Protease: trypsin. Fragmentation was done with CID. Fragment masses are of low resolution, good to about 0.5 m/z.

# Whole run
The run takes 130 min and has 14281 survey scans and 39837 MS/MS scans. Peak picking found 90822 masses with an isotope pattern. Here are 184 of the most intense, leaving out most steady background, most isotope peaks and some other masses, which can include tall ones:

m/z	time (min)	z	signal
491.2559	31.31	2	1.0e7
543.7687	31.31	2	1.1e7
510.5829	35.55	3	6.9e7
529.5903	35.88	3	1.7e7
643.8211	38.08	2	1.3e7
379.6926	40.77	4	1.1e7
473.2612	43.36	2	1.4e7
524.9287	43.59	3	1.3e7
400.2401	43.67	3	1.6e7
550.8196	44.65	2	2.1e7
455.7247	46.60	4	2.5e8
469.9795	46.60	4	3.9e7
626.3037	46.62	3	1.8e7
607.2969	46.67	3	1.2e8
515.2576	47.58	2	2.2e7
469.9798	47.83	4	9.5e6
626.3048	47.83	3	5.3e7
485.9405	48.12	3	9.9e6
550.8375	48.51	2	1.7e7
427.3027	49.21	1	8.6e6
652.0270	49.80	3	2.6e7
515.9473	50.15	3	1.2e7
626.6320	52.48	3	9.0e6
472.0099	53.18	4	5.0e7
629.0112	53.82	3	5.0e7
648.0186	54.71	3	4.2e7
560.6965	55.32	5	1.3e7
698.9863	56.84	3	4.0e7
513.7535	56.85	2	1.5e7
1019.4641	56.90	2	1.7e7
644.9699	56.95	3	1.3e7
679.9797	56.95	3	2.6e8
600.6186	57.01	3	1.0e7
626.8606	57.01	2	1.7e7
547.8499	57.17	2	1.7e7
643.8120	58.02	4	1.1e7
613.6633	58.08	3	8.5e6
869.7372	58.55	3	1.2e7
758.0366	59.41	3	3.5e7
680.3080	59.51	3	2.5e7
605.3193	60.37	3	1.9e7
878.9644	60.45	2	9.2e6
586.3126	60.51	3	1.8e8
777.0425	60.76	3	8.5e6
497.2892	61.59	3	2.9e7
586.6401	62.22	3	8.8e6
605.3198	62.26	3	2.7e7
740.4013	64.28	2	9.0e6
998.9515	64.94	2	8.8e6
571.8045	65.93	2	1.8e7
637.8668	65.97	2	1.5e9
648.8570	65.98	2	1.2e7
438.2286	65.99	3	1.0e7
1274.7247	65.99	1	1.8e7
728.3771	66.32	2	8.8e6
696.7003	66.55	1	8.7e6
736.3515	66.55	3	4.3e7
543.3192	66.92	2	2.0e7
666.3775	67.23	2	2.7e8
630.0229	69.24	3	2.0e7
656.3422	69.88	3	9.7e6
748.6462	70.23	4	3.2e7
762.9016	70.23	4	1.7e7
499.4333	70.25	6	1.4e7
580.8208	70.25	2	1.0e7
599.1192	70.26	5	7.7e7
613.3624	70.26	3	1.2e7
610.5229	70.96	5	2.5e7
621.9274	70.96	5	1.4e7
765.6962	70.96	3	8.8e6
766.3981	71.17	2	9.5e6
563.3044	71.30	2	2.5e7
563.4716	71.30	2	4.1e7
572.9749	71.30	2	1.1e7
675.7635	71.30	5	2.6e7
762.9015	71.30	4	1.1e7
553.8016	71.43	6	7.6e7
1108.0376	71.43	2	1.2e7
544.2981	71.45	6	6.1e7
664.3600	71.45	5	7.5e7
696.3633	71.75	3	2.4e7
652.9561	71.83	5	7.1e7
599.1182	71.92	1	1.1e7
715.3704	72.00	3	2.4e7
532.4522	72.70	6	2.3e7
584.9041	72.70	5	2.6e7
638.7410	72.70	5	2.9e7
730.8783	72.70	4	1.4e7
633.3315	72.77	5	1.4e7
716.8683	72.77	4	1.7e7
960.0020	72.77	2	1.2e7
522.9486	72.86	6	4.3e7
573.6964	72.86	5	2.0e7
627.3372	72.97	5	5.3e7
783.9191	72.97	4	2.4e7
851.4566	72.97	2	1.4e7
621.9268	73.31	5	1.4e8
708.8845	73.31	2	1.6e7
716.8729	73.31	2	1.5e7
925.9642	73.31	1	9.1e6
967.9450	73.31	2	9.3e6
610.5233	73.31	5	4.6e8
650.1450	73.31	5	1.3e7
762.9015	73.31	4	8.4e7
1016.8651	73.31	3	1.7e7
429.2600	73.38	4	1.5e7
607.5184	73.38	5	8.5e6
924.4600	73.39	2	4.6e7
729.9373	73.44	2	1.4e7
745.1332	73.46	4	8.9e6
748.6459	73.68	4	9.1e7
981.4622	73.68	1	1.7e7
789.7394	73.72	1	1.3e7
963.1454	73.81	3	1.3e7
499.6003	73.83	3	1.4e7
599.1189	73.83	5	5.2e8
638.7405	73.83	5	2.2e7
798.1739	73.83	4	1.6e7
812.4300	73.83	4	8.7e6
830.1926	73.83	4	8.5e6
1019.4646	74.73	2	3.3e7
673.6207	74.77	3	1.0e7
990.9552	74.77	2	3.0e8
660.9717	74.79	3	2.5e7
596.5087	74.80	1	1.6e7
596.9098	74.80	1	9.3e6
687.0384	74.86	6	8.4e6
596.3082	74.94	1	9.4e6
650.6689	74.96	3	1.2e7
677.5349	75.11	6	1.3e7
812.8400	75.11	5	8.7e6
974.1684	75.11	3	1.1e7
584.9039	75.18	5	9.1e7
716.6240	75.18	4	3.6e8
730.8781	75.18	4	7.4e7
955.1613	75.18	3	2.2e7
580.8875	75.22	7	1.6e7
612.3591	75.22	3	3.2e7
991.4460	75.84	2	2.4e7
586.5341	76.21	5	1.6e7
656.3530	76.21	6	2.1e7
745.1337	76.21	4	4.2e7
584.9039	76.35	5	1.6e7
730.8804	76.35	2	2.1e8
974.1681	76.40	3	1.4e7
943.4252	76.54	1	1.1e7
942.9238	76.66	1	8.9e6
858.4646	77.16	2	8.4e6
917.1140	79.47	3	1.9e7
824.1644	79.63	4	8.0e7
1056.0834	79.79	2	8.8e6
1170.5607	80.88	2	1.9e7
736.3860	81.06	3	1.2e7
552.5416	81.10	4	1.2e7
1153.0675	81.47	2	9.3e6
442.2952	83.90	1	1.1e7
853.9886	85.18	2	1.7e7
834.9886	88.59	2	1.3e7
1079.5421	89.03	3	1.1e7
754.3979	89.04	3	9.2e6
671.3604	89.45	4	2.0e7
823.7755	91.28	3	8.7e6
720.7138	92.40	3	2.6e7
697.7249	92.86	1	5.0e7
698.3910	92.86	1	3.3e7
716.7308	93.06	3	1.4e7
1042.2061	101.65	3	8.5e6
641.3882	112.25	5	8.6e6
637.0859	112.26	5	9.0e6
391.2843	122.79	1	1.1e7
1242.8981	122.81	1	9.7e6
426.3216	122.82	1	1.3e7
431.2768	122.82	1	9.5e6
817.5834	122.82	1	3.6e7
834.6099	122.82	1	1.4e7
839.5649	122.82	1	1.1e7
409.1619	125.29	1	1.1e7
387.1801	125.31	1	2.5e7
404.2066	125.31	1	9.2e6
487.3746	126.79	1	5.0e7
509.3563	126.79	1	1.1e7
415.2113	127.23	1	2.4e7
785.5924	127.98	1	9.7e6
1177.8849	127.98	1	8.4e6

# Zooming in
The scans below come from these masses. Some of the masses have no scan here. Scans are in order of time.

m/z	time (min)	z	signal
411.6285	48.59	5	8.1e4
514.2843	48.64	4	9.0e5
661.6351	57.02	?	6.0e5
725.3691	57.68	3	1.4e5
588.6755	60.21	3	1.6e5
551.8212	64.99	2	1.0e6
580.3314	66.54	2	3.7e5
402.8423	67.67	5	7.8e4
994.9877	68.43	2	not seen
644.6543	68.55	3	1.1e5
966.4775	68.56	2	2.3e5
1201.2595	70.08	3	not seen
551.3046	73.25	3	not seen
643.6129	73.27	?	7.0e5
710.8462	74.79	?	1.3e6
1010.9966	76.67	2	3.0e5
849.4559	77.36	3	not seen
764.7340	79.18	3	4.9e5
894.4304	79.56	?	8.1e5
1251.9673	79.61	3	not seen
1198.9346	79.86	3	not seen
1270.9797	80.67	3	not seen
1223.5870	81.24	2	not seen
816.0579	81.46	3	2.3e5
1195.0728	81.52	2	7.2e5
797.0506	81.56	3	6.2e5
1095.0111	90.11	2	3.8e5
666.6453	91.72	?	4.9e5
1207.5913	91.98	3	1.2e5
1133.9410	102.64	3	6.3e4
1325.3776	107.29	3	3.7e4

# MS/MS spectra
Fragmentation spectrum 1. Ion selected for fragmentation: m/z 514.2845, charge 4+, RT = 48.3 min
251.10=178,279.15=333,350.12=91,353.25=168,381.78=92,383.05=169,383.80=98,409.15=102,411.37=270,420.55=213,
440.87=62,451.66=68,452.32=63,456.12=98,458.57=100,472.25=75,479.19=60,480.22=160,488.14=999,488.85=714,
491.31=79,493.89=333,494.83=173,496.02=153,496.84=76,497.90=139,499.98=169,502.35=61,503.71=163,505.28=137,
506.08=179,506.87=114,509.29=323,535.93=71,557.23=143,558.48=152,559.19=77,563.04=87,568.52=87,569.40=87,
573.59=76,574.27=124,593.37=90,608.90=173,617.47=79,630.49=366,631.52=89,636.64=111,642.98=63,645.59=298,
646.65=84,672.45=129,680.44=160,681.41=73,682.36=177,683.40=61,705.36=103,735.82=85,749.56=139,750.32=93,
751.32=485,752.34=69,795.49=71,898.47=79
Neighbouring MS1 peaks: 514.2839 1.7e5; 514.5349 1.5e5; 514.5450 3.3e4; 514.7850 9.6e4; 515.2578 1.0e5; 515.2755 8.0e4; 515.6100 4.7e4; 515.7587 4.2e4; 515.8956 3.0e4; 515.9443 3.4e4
Best hit: VRLAELLLEHDAHPNAAGK
Reliability: 0.99
Assigned peaks: 630.49 is y12++; 279.15 is y6++; 509.29 is y10++; 645.59 is b11++; 682.36 is b6+; 557.23 is y6+; 749.56 is b13++; 569.40 is b5+; 795.49 is b7+; 440.87 is y9++; 683.40 is b6+ iso1

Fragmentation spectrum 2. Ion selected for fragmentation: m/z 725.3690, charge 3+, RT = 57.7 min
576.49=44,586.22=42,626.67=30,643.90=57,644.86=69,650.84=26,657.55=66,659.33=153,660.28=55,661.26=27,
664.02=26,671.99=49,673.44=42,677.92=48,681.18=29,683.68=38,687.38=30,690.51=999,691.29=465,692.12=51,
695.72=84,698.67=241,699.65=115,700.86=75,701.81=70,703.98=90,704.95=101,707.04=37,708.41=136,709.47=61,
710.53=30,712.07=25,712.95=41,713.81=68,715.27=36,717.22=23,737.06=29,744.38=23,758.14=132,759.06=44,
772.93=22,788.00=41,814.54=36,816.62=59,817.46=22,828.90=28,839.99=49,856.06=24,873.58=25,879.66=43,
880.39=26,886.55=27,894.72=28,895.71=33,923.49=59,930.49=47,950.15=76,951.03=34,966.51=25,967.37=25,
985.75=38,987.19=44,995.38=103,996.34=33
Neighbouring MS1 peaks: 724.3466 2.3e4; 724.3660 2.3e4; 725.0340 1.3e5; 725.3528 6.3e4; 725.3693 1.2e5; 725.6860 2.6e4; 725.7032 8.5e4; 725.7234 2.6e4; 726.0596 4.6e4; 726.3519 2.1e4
Best hit: unassigned

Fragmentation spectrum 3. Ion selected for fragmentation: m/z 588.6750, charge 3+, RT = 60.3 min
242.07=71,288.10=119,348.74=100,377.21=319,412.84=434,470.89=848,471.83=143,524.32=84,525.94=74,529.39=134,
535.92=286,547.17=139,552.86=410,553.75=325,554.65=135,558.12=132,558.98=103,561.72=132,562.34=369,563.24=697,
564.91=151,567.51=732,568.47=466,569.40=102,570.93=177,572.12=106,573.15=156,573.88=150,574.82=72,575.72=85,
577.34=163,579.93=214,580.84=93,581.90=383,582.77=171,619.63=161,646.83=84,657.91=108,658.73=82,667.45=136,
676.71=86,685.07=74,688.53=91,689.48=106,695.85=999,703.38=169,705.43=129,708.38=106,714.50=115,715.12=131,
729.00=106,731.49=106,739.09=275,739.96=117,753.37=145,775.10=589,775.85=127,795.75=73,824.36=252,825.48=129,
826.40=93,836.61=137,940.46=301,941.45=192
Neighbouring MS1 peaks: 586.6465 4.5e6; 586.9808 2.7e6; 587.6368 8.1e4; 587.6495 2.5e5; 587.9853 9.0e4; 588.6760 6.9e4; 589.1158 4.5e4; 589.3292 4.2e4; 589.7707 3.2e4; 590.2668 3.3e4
Best hit: [Carbamidomethyl]-RALIAGGGAPEIELALR
Reliability: 0.80
Assigned peaks: 470.89 is y8++; 563.24 is y11++; 412.84 is b9++; 377.21 is b8++; 940.46 is y8+; 739.09 is b15++; 824.36 is b9+; 941.45 is y8+ iso1; 703.38 is b14++; 753.37 is b8+; 825.48 is b9+ iso1; 775.85 is y16++; 288.10 is y2+; 714.50 is y6+; 348.74 is b7++; 646.83 is b13++; 795.75 is b16++

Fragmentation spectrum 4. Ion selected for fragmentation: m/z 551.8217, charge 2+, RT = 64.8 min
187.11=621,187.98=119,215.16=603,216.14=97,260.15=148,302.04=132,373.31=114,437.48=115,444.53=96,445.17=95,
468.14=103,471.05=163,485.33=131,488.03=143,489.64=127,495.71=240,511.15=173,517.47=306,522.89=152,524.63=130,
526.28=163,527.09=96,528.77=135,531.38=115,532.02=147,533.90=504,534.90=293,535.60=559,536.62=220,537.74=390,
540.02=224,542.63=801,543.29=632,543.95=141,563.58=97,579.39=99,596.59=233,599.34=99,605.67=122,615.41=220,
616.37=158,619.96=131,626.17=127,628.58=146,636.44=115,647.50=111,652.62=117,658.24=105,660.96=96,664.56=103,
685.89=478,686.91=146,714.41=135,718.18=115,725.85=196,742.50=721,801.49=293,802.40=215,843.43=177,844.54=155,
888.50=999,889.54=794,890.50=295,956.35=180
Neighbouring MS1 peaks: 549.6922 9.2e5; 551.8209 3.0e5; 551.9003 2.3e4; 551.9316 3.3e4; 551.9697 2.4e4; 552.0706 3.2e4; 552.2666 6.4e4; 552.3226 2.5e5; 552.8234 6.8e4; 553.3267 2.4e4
Best hit: DVSSVELLLK
Reliability: 0.99
Assigned peaks: 888.50 is y8+; 542.63 is precursor-H2O++; 187.11 is a2+; 215.16 is b2+; 801.49 is y7+; 615.41 is y5+; 843.43 is b8+; 260.15 is y2+; 714.41 is y6+; 302.04 is b3+; 373.31 is y3+; 599.34 is b6-H2O+

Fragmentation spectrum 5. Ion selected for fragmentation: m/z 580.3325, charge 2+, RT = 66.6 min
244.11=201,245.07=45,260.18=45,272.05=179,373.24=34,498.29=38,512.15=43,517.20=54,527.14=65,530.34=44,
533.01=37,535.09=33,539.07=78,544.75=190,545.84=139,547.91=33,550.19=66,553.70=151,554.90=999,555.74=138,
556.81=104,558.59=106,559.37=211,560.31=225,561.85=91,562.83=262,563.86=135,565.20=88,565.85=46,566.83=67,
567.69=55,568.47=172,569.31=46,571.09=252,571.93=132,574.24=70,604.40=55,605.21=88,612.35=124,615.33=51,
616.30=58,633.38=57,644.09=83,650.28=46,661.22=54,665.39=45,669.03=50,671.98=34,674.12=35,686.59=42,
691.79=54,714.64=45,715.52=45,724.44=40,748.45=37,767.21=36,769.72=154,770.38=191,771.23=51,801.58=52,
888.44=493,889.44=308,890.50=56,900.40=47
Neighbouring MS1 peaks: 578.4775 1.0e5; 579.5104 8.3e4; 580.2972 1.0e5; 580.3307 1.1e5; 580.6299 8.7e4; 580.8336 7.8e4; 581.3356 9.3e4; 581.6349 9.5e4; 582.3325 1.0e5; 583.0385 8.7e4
Best hit: D[Carbamidomethyl]VSSVELLLK
Reliability: 0.35
Alternative assignments: [Carbamidomethyl]-DVSSVELLLK (confidence 0.30)
Assigned peaks, taking the likeliest candidate: 888.44 is y8+; 889.44 is y8+ iso1; 244.11 is a2+; 272.05 is b2+; 801.58 is y7+; 615.33 is y5+; 900.40 is b8+; 260.18 is y2+; 373.24 is y3+

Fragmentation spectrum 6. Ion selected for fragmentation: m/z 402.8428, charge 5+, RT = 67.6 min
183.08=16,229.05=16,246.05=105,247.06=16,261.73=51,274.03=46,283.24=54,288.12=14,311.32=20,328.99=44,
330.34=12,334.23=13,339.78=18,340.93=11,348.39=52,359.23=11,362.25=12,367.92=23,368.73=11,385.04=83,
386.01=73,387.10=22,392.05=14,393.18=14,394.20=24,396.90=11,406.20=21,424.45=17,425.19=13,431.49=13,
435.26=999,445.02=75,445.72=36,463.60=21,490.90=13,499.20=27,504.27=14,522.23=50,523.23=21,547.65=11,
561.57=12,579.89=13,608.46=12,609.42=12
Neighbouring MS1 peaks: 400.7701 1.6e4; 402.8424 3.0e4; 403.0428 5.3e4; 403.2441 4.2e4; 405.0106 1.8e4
Best hit: C[Carbamidomethyl]LPGLHPIFKLLVPHIR
Reliability: 0.99
Assigned peaks: 246.05 is a2+; 261.73 is y4++; 522.23 is y4+; 274.03 is b2+; 367.92 is y6++; 311.32 is y5++

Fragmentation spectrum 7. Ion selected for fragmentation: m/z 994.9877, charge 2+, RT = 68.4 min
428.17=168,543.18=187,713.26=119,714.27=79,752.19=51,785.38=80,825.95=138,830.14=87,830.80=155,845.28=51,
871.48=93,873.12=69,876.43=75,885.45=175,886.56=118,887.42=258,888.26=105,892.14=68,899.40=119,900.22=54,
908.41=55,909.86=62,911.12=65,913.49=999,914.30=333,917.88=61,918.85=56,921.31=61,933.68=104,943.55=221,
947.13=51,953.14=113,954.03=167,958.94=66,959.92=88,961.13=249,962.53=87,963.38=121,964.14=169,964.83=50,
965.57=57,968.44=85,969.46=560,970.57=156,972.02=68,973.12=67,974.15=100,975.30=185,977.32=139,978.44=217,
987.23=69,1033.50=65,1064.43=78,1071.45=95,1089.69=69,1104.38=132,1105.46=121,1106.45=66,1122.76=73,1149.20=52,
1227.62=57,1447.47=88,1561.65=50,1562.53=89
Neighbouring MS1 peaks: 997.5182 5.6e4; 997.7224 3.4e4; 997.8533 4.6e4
Best hit: [Carbamidomethyl]-AC[Carbamidomethyl]GDSTLTQITAGLDPVGR
Reliability: 0.35
Assigned peaks: 543.18 is y5+; 885.45 is y9+; 428.17 is y4+; 1104.38 is b10+; 963.38 is a9+; 713.26 is y7+; 886.56 is y9+ iso1; 1227.62 is y12+; 845.28 is b8-H2O+; 1561.65 is b15+

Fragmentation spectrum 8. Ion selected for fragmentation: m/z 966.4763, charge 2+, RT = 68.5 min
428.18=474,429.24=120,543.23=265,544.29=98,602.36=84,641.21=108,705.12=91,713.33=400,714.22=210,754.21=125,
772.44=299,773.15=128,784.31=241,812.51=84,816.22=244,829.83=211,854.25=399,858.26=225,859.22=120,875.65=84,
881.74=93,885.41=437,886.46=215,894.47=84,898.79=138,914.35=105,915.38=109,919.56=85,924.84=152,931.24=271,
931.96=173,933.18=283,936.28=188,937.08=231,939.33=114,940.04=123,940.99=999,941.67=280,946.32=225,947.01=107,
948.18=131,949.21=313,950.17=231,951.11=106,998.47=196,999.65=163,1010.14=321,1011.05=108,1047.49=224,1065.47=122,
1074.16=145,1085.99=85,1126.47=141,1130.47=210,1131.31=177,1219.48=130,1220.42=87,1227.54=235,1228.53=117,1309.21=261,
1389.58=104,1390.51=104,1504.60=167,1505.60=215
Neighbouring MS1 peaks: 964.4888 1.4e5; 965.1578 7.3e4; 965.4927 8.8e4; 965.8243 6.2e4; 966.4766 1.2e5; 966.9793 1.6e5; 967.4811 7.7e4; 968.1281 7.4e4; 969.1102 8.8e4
Best hit: AC[Carbamidomethyl]GDSTLTQITAGLDPVGR
Reliability: 0.99
Assigned peaks: 428.18 is y4+; 885.41 is y9+; 713.33 is y7+; 543.23 is y5+; 784.31 is y8+; 1227.54 is y12+; 1047.49 is b10+; 886.46 is y9+ iso1; 714.22 is y7+ iso1; 1130.47 is b11-H2O+; 998.47 is y10+; 1131.31 is b11-H2O+ iso1; 1504.60 is b15+; 1126.47 is y11+; 1219.48 is b12+; 429.24 is y4+ iso1; 1228.53 is y12+ iso1; 1389.58 is b14+; 1390.51 is b14+ iso1; 544.29 is y5+ iso1; 705.12 is b7+; 1220.42 is b12+ iso1

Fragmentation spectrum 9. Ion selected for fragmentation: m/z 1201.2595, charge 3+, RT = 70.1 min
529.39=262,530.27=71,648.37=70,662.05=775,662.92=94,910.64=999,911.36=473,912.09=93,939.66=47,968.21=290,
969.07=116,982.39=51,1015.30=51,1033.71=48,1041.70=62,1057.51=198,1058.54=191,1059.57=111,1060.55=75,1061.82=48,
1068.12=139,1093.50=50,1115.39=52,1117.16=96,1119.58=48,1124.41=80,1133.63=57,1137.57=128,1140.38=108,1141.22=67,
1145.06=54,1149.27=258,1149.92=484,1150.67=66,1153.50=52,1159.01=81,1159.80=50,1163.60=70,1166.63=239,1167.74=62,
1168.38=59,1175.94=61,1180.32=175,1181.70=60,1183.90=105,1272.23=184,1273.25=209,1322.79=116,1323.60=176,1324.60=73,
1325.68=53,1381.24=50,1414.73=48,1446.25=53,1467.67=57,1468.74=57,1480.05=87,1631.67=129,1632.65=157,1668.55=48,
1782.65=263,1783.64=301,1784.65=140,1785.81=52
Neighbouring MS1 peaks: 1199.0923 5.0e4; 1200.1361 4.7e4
Best hit: LDSPPSFDSIYTGSSLDPPSSEPPAPPSQPPLPPK
Reliability: 0.60
Assigned peaks: 910.64 is y18++; 662.05 is y13++; 1783.64 is b17+ iso1; 968.21 is y19++; 1782.65 is b17+; 529.39 is y10++; 1273.25 is b25++; 1057.51 is y10+; 1272.23 is y25++; 1323.60 is b12+; 1180.32 is b23-H2O++; 1068.12 is y21++; 1631.67 is b32++; 1322.79 is y13+; 1140.38 is y23++ or b22++; 1324.60 is b12+ iso1; 648.37 is y6+; 1181.70 is y24-H2O++; 1468.74 is b29-H2O++; 1467.67 is b14+

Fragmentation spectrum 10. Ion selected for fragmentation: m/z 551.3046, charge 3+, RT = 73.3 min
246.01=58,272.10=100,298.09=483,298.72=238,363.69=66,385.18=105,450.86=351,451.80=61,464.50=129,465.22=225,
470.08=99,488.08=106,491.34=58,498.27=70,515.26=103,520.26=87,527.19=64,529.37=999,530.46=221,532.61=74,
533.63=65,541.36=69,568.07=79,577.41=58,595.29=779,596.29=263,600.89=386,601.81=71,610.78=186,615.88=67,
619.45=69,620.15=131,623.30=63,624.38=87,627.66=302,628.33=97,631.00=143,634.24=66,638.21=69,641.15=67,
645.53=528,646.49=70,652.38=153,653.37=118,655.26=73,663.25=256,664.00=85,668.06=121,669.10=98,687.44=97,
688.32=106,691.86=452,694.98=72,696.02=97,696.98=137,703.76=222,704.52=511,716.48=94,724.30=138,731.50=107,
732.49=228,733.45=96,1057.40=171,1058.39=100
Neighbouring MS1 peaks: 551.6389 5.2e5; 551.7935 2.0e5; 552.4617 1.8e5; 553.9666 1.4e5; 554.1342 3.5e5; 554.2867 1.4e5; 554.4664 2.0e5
Best hit: GMAFLH[Carbamidomethyl]TLEPLIPR
Reliability: 0.50
Alternative assignments: [Carbamidomethyl]-GMAFLHTLEPLIPR (confidence 0.15)
Assigned peaks, taking the likeliest candidate: 529.37 is b9++; 595.29 is y5+; 298.09 is y5++; 596.29 is y5+ iso1; 732.49 is y12++; 465.22 is b8++ or y11+++; 1057.40 is b9+; 724.30 is y6+; 696.98 is y11++; 385.18 is y3+; 1058.39 is b9+ iso1; 272.10 is y2+; 470.08 is y8++; 520.26 is b5+; 498.27 is y4+; 634.24 is b11++; 623.30 is y10++

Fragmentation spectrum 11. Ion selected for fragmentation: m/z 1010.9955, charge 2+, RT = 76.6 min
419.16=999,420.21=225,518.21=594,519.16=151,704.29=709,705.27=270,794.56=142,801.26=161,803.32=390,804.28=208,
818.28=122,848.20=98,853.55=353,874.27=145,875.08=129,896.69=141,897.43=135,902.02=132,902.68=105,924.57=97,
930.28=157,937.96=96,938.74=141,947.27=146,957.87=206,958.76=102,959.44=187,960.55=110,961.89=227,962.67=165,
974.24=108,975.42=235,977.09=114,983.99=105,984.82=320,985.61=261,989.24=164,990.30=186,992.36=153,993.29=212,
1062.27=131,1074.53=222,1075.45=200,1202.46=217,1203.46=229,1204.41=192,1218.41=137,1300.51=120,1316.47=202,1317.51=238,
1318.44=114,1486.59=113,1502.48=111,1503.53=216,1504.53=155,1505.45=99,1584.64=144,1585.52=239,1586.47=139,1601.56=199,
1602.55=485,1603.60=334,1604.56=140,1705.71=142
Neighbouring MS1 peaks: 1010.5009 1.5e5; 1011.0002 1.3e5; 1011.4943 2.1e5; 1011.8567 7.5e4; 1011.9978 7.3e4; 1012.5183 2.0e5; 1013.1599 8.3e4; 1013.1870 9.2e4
Best hit: NNSPYEIEN[Deamidated]GVVWVPFR
Reliability: 0.98
Assigned peaks: 419.16 is y3+; 704.29 is y5+; 518.21 is y4+; 1602.55 is b14+; 803.32 is y6+; 853.55 is y14++; 1603.60 is b14+ iso1; 1317.51 is b12+; 1203.46 is y10+; 420.21 is y3+ iso1; 1074.53 is y9+; 1503.53 is b13+; 804.28 is y6+ iso1; 1316.47 is y11+; 1204.41 is y10+ iso1; 959.44 is y8+; 801.26 is b7-NH3+; 930.28 is b8-NH3+; 1504.53 is b13+ iso1; 519.16 is y4+ iso1; 947.27 is b8+; 1584.64 is b14-H2O+; 1705.71 is y14+; 1218.41 is b11+; 1062.27 is b9+; 818.28 is b7+; 1300.51 is b12-NH3+; 1318.44 is b12+ iso1; 1486.59 is b13-NH3+; 960.55 is y8+ iso1

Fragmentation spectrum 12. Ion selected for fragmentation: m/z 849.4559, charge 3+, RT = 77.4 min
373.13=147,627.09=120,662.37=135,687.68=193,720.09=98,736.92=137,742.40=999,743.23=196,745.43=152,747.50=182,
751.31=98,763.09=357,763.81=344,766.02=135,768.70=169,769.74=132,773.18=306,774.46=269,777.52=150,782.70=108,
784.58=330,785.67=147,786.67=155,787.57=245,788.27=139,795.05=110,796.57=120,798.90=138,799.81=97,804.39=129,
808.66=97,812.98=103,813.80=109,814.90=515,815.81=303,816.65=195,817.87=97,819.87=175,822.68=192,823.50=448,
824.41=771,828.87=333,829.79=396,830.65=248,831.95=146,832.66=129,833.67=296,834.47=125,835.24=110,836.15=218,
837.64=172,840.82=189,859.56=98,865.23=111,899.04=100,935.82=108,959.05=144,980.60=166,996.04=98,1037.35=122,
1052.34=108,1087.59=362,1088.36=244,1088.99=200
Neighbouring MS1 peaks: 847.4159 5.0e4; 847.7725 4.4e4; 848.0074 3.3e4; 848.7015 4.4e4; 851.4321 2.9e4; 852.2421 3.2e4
Best hit: unidentified

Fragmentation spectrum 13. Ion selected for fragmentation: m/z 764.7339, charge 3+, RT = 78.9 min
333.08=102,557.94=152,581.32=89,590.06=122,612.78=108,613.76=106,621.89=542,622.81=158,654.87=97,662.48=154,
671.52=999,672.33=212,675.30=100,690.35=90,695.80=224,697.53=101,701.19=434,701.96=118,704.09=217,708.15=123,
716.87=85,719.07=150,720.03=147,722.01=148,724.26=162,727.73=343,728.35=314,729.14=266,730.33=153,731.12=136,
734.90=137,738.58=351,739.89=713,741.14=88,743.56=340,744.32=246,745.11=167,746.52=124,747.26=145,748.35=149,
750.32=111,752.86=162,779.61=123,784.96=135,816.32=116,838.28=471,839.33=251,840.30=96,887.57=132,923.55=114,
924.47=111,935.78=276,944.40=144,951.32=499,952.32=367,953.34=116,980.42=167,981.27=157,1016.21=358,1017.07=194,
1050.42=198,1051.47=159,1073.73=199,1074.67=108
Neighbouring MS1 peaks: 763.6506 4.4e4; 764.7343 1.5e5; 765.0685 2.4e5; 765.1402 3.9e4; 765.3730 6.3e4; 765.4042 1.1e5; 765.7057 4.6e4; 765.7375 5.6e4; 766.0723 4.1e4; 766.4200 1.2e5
Best hit: unknown

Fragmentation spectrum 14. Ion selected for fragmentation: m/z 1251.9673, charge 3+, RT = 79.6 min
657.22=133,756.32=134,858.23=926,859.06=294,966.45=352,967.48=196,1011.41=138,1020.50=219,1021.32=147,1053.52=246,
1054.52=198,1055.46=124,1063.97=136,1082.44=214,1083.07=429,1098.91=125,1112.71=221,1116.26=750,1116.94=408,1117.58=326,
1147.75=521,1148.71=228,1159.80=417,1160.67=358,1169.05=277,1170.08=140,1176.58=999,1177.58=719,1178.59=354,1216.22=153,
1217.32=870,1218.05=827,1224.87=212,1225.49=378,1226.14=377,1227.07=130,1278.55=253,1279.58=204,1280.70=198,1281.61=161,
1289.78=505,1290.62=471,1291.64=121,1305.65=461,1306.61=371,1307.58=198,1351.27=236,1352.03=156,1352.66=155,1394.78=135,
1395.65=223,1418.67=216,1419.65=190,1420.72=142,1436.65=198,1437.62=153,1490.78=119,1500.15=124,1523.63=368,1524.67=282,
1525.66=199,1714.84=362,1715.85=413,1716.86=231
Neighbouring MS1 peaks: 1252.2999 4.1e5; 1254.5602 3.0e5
Best hit: VLALYNQHNPGASASPC[Carbamidomethyl]C[Carbamidomethyl]VPQALEPLPIVYYVGR
Reliability: 0.90
Assigned peaks: 1176.58 is y10+; 1116.26 is y19++; 1177.58 is y10+ iso1; 1289.78 is b24++; 1305.65 is y11+; 1159.80 is y20++; 1715.85 is y15+ iso1; 1225.49 is b23++; 1306.61 is y11+ iso1; 1523.63 is b15+; 1714.84 is y15+; 966.45 is y8+; 1524.67 is b15+ iso1; 1278.55 is b12+; 1053.52 is b9+; 1351.27 is y25++; 1020.50 is b19++; 1418.67 is y12+ or b14-H2O+; 1279.58 is b12+ iso1; 1436.65 is b14+; 1054.52 is b9+ iso1; 967.48 is y8+ iso1; 1437.62 is b14+ iso1; 1216.22 is b23-H2O++; 1011.41 is b19-H2O++; 1394.78 is b26++; 756.32 is y6+; 657.22 is y5+; 1500.15 is b28++; 1490.78 is b28-H2O++

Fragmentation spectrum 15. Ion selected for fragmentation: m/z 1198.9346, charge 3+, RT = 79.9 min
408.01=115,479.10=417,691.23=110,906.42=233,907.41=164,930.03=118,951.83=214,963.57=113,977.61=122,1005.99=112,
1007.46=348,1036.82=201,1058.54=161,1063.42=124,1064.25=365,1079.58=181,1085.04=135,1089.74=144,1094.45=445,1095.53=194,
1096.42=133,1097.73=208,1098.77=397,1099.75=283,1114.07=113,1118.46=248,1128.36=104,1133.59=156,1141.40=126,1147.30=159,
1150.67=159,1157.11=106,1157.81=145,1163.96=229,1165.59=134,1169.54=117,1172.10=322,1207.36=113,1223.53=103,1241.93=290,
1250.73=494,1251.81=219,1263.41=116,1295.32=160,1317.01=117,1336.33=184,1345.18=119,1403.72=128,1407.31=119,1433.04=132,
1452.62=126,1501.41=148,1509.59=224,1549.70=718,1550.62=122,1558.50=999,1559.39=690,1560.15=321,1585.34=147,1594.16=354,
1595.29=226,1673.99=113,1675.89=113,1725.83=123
Best hit: SVAQRTEDSGLQTQVIAAATQC[Carbamidomethyl]ALSTSQLVAC[Carbamidomethyl]TK selected as M+1
Reliability: 0.70
Alternative assignments: SVAQRTEDSGLQTQVIAAATQ[Deamidated]C[Carbamidomethyl]ALSTSQLVAC[Carbamidomethyl]TK (confidence 0.10)
Assigned peaks, taking the likeliest candidate: 1558.50 is b30++; 1250.73 is b24++; 1094.45 is y10+; 479.10 is y4+; 1594.16 is b31++; 1007.46 is y9+; 906.42 is y8+; 1095.53 is y10+ iso1; 907.41 is y8+ iso1; 1452.62 is b28++; 408.01 is y3+; 1673.99 is b32++; 1207.36 is y11+; 691.23 is y6+

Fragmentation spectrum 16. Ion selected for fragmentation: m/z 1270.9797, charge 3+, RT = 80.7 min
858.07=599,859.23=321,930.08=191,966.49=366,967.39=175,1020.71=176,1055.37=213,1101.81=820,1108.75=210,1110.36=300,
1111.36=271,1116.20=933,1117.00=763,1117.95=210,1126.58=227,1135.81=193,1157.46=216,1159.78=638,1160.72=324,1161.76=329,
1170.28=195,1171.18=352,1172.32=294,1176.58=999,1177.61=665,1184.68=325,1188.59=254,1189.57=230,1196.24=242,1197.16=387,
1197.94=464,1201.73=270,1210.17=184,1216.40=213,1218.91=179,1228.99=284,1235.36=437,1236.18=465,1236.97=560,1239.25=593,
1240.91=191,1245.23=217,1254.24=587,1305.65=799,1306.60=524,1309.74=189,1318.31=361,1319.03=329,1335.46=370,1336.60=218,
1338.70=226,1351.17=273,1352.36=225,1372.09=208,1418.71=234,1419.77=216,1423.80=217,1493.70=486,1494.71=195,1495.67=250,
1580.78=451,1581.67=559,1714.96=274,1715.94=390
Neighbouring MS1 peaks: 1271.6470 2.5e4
Best hit: [Carbamidomethyl]-VLALYNQHNPGASASPC[Carbamidomethyl]C[Carbamidomethyl]VPQALEPLPIVYYVGR
Reliability: 0.20
Alternative assignments: VLALYNQH[Carbamidomethyl]NPGASASPC[Carbamidomethyl]C[Carbamidomethyl]VPQALEPLPIVYYVGR (confidence 0.10)
Assigned peaks, taking the likeliest candidate: 1176.58 is y10+; 1116.20 is y19++; 1305.65 is y11+; 1177.61 is y10+ iso1; 1159.78 is y20++; 858.07 is y15++; 1306.60 is y11+ iso1; 1493.70 is b14+; 1580.78 is b15+; 1197.16 is b22++; 966.49 is y8+; 1318.31 is b24++; 1161.76 is b21++; 1714.96 is y15+; 1351.17 is y25++; 1418.71 is y12+; 1419.77 is y12+ iso1; 1494.71 is b14+ iso1; 1218.91 is y33+++; 967.39 is y8+ iso1

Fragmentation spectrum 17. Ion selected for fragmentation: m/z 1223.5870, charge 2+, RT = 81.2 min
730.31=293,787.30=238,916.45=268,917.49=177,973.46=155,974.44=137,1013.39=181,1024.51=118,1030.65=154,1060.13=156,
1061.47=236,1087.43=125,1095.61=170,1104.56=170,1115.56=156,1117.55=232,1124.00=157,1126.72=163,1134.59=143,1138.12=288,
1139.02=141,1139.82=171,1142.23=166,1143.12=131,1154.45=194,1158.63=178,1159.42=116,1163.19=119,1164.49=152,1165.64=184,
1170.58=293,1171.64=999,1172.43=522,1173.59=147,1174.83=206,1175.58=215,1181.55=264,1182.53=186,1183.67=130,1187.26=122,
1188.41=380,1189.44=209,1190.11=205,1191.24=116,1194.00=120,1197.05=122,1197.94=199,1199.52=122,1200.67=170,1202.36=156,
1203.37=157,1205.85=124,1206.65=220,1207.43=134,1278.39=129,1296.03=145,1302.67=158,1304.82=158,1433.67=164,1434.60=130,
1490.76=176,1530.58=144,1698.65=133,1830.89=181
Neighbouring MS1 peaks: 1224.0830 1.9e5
Best hit: [Carbamidomethyl]-AQEAC[Carbamidomethyl]GPLEMDSALSVVQNLEK
Reliability: 0.35
Assigned peaks: 730.31 is y6+; 1170.58 is y11-NH3+; 916.45 is y8+; 1013.39 is b9+; 917.49 is y8+ iso1; 1095.61 is y20++; 1433.67 is y13+; 1302.67 is y12+; 1530.58 is b14+; 1698.65 is b16-H2O+; 1434.60 is y13+ iso1

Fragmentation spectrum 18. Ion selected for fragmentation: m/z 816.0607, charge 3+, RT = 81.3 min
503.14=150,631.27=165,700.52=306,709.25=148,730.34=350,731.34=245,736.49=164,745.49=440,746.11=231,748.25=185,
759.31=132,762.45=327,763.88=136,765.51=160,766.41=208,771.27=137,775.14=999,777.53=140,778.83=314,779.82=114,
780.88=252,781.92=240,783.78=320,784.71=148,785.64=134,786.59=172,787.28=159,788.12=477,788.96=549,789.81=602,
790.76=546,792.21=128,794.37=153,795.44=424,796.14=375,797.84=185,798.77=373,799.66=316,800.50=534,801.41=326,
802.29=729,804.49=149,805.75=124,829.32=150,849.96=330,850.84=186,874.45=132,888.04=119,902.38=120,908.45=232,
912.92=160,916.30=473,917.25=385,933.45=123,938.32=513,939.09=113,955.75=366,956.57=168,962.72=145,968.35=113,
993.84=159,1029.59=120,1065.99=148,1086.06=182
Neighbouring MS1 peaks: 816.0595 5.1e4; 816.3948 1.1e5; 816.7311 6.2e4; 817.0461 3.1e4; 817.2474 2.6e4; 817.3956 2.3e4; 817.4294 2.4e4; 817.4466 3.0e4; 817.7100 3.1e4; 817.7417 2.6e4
Best hit: [Carbamidomethyl]-AQEAC[Carbamidomethyl]GPLEMDSALSVVQNLEK
Reliability: 0.20
Alternative assignments: AQEAC[Carbamidomethyl]GPLEM[Carbamidomethyl]DSALSVVQNLEK (confidence 0.05)
Assigned peaks, taking the likeliest candidate: 800.50 is b15-H2O++; 916.30 is y8+; 730.34 is y6+; 700.52 is b13-H2O++; 908.45 is b17++; 1086.06 is b20++; 631.27 is y5+; 503.14 is y4+; 709.25 is b13++; 771.27 is b7+; 1029.59 is y9+ or b19++

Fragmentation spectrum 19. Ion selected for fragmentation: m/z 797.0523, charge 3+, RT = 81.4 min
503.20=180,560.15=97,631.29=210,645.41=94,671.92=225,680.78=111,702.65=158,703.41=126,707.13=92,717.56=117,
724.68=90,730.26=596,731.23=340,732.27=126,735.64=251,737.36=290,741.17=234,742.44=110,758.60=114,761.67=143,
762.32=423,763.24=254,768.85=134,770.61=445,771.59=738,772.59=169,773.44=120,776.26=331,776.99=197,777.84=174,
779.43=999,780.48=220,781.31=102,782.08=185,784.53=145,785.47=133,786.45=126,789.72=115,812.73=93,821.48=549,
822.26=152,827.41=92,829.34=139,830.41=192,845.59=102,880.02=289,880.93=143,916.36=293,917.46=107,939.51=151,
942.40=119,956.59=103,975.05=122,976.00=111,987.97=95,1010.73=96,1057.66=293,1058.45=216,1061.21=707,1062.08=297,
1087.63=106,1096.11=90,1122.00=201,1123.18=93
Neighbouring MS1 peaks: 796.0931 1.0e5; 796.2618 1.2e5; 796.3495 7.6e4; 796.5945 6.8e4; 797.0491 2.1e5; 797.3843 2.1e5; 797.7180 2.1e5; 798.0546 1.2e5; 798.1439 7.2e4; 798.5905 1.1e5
Best hit: AQEAC[Carbamidomethyl]GPLEMDSALSVVQNLEK
Reliability: 0.90
Assigned peaks: 730.26 is y6+; 821.48 is b16-H2O++; 731.23 is y6+ iso1; 916.36 is y8+; 1057.66 is b20++; 737.36 is b14++; 880.02 is b17++; 631.29 is y5+; 1122.00 is b21++; 830.41 is b16++; 782.08 is y14++; 503.20 is y4+; 829.34 is y7+; 717.56 is y13++; 680.78 is b13++; 917.46 is y8+ iso1; 560.15 is b5+; 645.41 is b12++; 827.41 is b8+

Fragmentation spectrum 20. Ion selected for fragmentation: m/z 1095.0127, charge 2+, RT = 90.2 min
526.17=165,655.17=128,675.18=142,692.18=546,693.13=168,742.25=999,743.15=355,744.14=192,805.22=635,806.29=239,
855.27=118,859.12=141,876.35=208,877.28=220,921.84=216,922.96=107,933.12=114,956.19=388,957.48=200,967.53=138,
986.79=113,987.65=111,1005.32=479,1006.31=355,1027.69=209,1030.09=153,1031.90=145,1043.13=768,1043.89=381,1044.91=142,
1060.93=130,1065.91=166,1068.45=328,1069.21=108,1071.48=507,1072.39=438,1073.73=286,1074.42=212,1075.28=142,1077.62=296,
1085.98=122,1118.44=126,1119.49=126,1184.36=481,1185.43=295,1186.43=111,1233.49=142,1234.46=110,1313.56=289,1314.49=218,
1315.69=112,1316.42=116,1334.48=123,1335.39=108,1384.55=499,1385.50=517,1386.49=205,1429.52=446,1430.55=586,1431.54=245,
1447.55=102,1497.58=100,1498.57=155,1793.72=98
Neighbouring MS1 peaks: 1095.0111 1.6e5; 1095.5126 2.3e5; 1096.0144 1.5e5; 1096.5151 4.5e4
Best hit: [Carbamidomethyl]-TAFDEAIAELDTLSEESYK
Reliability: 0.65
Alternative assignments: TAFD[Carbamidomethyl]EAIAELDTLSEESYK (confidence 0.05)
Assigned peaks, taking the likeliest candidate: 742.25 is y6+; 805.22 is b7+; 692.18 is b6+; 1385.50 is y12+ iso1; 1071.48 is y9+; 1384.55 is y12+; 1184.36 is y10+; 1005.32 is b9+; 1429.52 is b13-H2O+; 1072.39 is y9+ iso1; 956.19 is y8+; 1006.31 is b9+ iso1; 743.15 is y6+ iso1; 1185.43 is y10+ iso1; 1313.56 is y11+; 806.29 is b7+ iso1; 1314.49 is y11+ iso1; 876.35 is b8+; 693.13 is b6+ iso1; 526.17 is y4+; 1233.49 is b11+; 675.18 is b6-NH3+; 655.17 is y5+; 1118.44 is b10+; 1334.48 is b12+; 1085.98 is precursor-H2O++; 855.27 is y7+; 1316.42 is b12-H2O+; 1234.46 is b11+ iso1; 1335.39 is b12+ iso1; 1447.55 is b13+; 1497.58 is y13+

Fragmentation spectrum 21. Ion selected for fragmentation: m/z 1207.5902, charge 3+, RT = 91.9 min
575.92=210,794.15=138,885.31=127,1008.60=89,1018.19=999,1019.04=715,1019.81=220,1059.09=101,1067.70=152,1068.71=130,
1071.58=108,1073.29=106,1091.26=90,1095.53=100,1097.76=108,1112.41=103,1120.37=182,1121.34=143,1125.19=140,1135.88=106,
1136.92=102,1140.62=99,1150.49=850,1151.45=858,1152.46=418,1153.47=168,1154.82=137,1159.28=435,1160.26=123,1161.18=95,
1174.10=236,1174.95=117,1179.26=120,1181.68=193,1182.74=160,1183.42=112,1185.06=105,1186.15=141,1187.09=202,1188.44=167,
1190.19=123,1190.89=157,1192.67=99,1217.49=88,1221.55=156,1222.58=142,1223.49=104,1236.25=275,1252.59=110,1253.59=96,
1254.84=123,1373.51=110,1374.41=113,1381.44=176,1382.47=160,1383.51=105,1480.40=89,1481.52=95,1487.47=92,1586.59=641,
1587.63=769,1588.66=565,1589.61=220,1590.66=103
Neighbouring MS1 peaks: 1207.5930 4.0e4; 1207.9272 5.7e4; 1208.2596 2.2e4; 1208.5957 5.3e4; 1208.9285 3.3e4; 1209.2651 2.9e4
Best hit: [Carbamidomethyl]-C[Carbamidomethyl]LGELIC[Carbamidomethyl]TLNAANVPAGTEVVC[Carbamidomethyl]APPTAYIDFAR
Reliability: 0.25
Assigned peaks: 1018.19 is y19++; 1150.49 is y10+; 1587.63 is b14+ iso1; 1586.59 is b14+; 1236.25 is b23++; 575.92 is y10++; 1120.37 is b21++; 1381.44 is y12+; 1382.47 is y12+ iso1; 1221.55 is y11+; 1067.70 is y20++; 1222.58 is y11+ iso1; 885.31 is b7-H2O+; 1373.51 is b12+; 1252.59 is y24++

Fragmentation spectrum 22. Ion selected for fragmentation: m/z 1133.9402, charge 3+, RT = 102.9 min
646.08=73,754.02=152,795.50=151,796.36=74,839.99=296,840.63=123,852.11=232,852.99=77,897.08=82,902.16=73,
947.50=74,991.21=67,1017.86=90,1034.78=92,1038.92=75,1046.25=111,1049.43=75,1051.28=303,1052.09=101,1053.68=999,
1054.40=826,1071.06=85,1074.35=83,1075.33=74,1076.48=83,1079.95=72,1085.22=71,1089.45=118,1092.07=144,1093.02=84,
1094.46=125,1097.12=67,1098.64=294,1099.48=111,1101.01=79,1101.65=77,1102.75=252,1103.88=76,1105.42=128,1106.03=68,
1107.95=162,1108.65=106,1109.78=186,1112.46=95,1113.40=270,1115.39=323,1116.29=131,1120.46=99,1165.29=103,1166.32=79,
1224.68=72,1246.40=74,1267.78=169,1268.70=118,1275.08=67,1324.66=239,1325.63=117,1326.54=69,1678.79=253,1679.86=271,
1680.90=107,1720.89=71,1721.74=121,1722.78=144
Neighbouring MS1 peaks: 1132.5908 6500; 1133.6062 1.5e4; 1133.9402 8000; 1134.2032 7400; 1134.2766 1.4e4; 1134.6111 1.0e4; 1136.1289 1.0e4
Best hit: DAIRAQTAYTVMAITGMAIDNHLLALRELAR selected as M+1
Reliability: 0.50
Assigned peaks: 1054.40 is y9+; 1105.42 is y20++; 897.08 is y16++; 947.50 is y17++

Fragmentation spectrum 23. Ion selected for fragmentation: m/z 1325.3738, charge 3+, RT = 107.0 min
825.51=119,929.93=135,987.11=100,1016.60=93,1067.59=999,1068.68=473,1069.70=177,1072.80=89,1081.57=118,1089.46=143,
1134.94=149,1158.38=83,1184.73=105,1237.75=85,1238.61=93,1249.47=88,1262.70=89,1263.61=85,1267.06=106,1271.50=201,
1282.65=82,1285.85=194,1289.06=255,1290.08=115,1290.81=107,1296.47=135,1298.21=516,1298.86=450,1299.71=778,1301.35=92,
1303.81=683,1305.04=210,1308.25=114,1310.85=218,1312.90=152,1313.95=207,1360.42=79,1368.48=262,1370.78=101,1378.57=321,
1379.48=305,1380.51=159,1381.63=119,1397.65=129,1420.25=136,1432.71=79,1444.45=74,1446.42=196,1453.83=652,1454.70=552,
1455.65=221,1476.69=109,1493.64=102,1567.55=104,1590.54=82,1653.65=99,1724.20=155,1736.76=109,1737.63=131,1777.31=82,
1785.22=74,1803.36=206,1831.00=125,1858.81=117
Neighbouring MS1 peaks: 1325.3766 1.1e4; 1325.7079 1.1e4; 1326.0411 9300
Best hit: FYTDPVEAVKDIPN[Deamidated]GATLLVGGFGLC[Carbamidomethyl]GIPENLIGALLK selected as M+1
Reliability: 0.70
Assigned peaks: 1067.59 is y10+; 1453.83 is b28++; 1298.21 is y26++; 1068.68 is y10+ iso1; 1378.57 is b12+; 1379.48 is b12+ iso1; 1724.20 is y34++; 1397.65 is y13+ or b27++; 1476.69 is y29++; 1736.76 is b33++; 1237.75 is y12+

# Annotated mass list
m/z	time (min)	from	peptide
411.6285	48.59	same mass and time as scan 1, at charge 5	VRLAELLLEHDAHPNAAGK
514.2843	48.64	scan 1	VRLAELLLEHDAHPNAAGK
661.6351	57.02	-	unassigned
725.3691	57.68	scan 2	unassigned
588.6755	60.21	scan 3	[Carbamidomethyl]-RALIAGGGAPEIELALR (uncertain)
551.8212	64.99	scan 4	DVSSVELLLK
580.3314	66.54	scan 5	D[Carbamidomethyl]VSSVELLLK (only a guess)
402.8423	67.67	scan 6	C[Carbamidomethyl]LPGLHPIFKLLVPHIR
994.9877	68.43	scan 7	[Carbamidomethyl]-AC[Carbamidomethyl]GDSTLTQITAGLDPVGR (only a guess)
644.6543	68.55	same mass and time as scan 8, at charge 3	AC[Carbamidomethyl]GDSTLTQITAGLDPVGR
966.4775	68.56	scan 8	AC[Carbamidomethyl]GDSTLTQITAGLDPVGR
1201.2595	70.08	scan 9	LDSPPSFDSIYTGSSLDPPSSEPPAPPSQPPLPPK (uncertain)
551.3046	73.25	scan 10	GMAFLH[Carbamidomethyl]TLEPLIPR (only a guess)
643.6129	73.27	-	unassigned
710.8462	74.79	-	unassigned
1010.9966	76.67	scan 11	NNSPYEIEN[Deamidated]GVVWVPFR
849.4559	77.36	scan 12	unassigned
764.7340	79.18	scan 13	unassigned
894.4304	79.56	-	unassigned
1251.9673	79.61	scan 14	VLALYNQHNPGASASPC[Carbamidomethyl]C[Carbamidomethyl]VPQALEPLPIVYYVGR
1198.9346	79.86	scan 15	SVAQRTEDSGLQTQVIAAATQC[Carbamidomethyl]ALSTSQLVAC[Carbamidomethyl]TK selected as M+1 (uncertain)
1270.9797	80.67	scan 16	[Carbamidomethyl]-VLALYNQHNPGASASPC[Carbamidomethyl]C[Carbamidomethyl]VPQALEPLPIVYYVGR (only a guess)
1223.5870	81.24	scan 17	[Carbamidomethyl]-AQEAC[Carbamidomethyl]GPLEMDSALSVVQNLEK (only a guess)
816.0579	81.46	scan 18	[Carbamidomethyl]-AQEAC[Carbamidomethyl]GPLEMDSALSVVQNLEK (only a guess)
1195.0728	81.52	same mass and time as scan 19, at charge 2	AQEAC[Carbamidomethyl]GPLEMDSALSVVQNLEK
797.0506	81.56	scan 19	AQEAC[Carbamidomethyl]GPLEMDSALSVVQNLEK
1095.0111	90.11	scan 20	[Carbamidomethyl]-TAFDEAIAELDTLSEESYK (uncertain)
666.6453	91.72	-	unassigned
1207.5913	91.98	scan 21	[Carbamidomethyl]-C[Carbamidomethyl]LGELIC[Carbamidomethyl]TLNAANVPAGTEVVC[Carbamidomethyl]APPTAYIDFAR (only a guess)
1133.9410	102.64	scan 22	DAIRAQTAYTVMAITGMAIDNHLLALRELAR selected as M+1 (only a guess)
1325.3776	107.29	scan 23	FYTDPVEAVKDIPN[Deamidated]GATLLVGGFGLC[Carbamidomethyl]GIPENLIGALLK selected as M+1 (uncertain)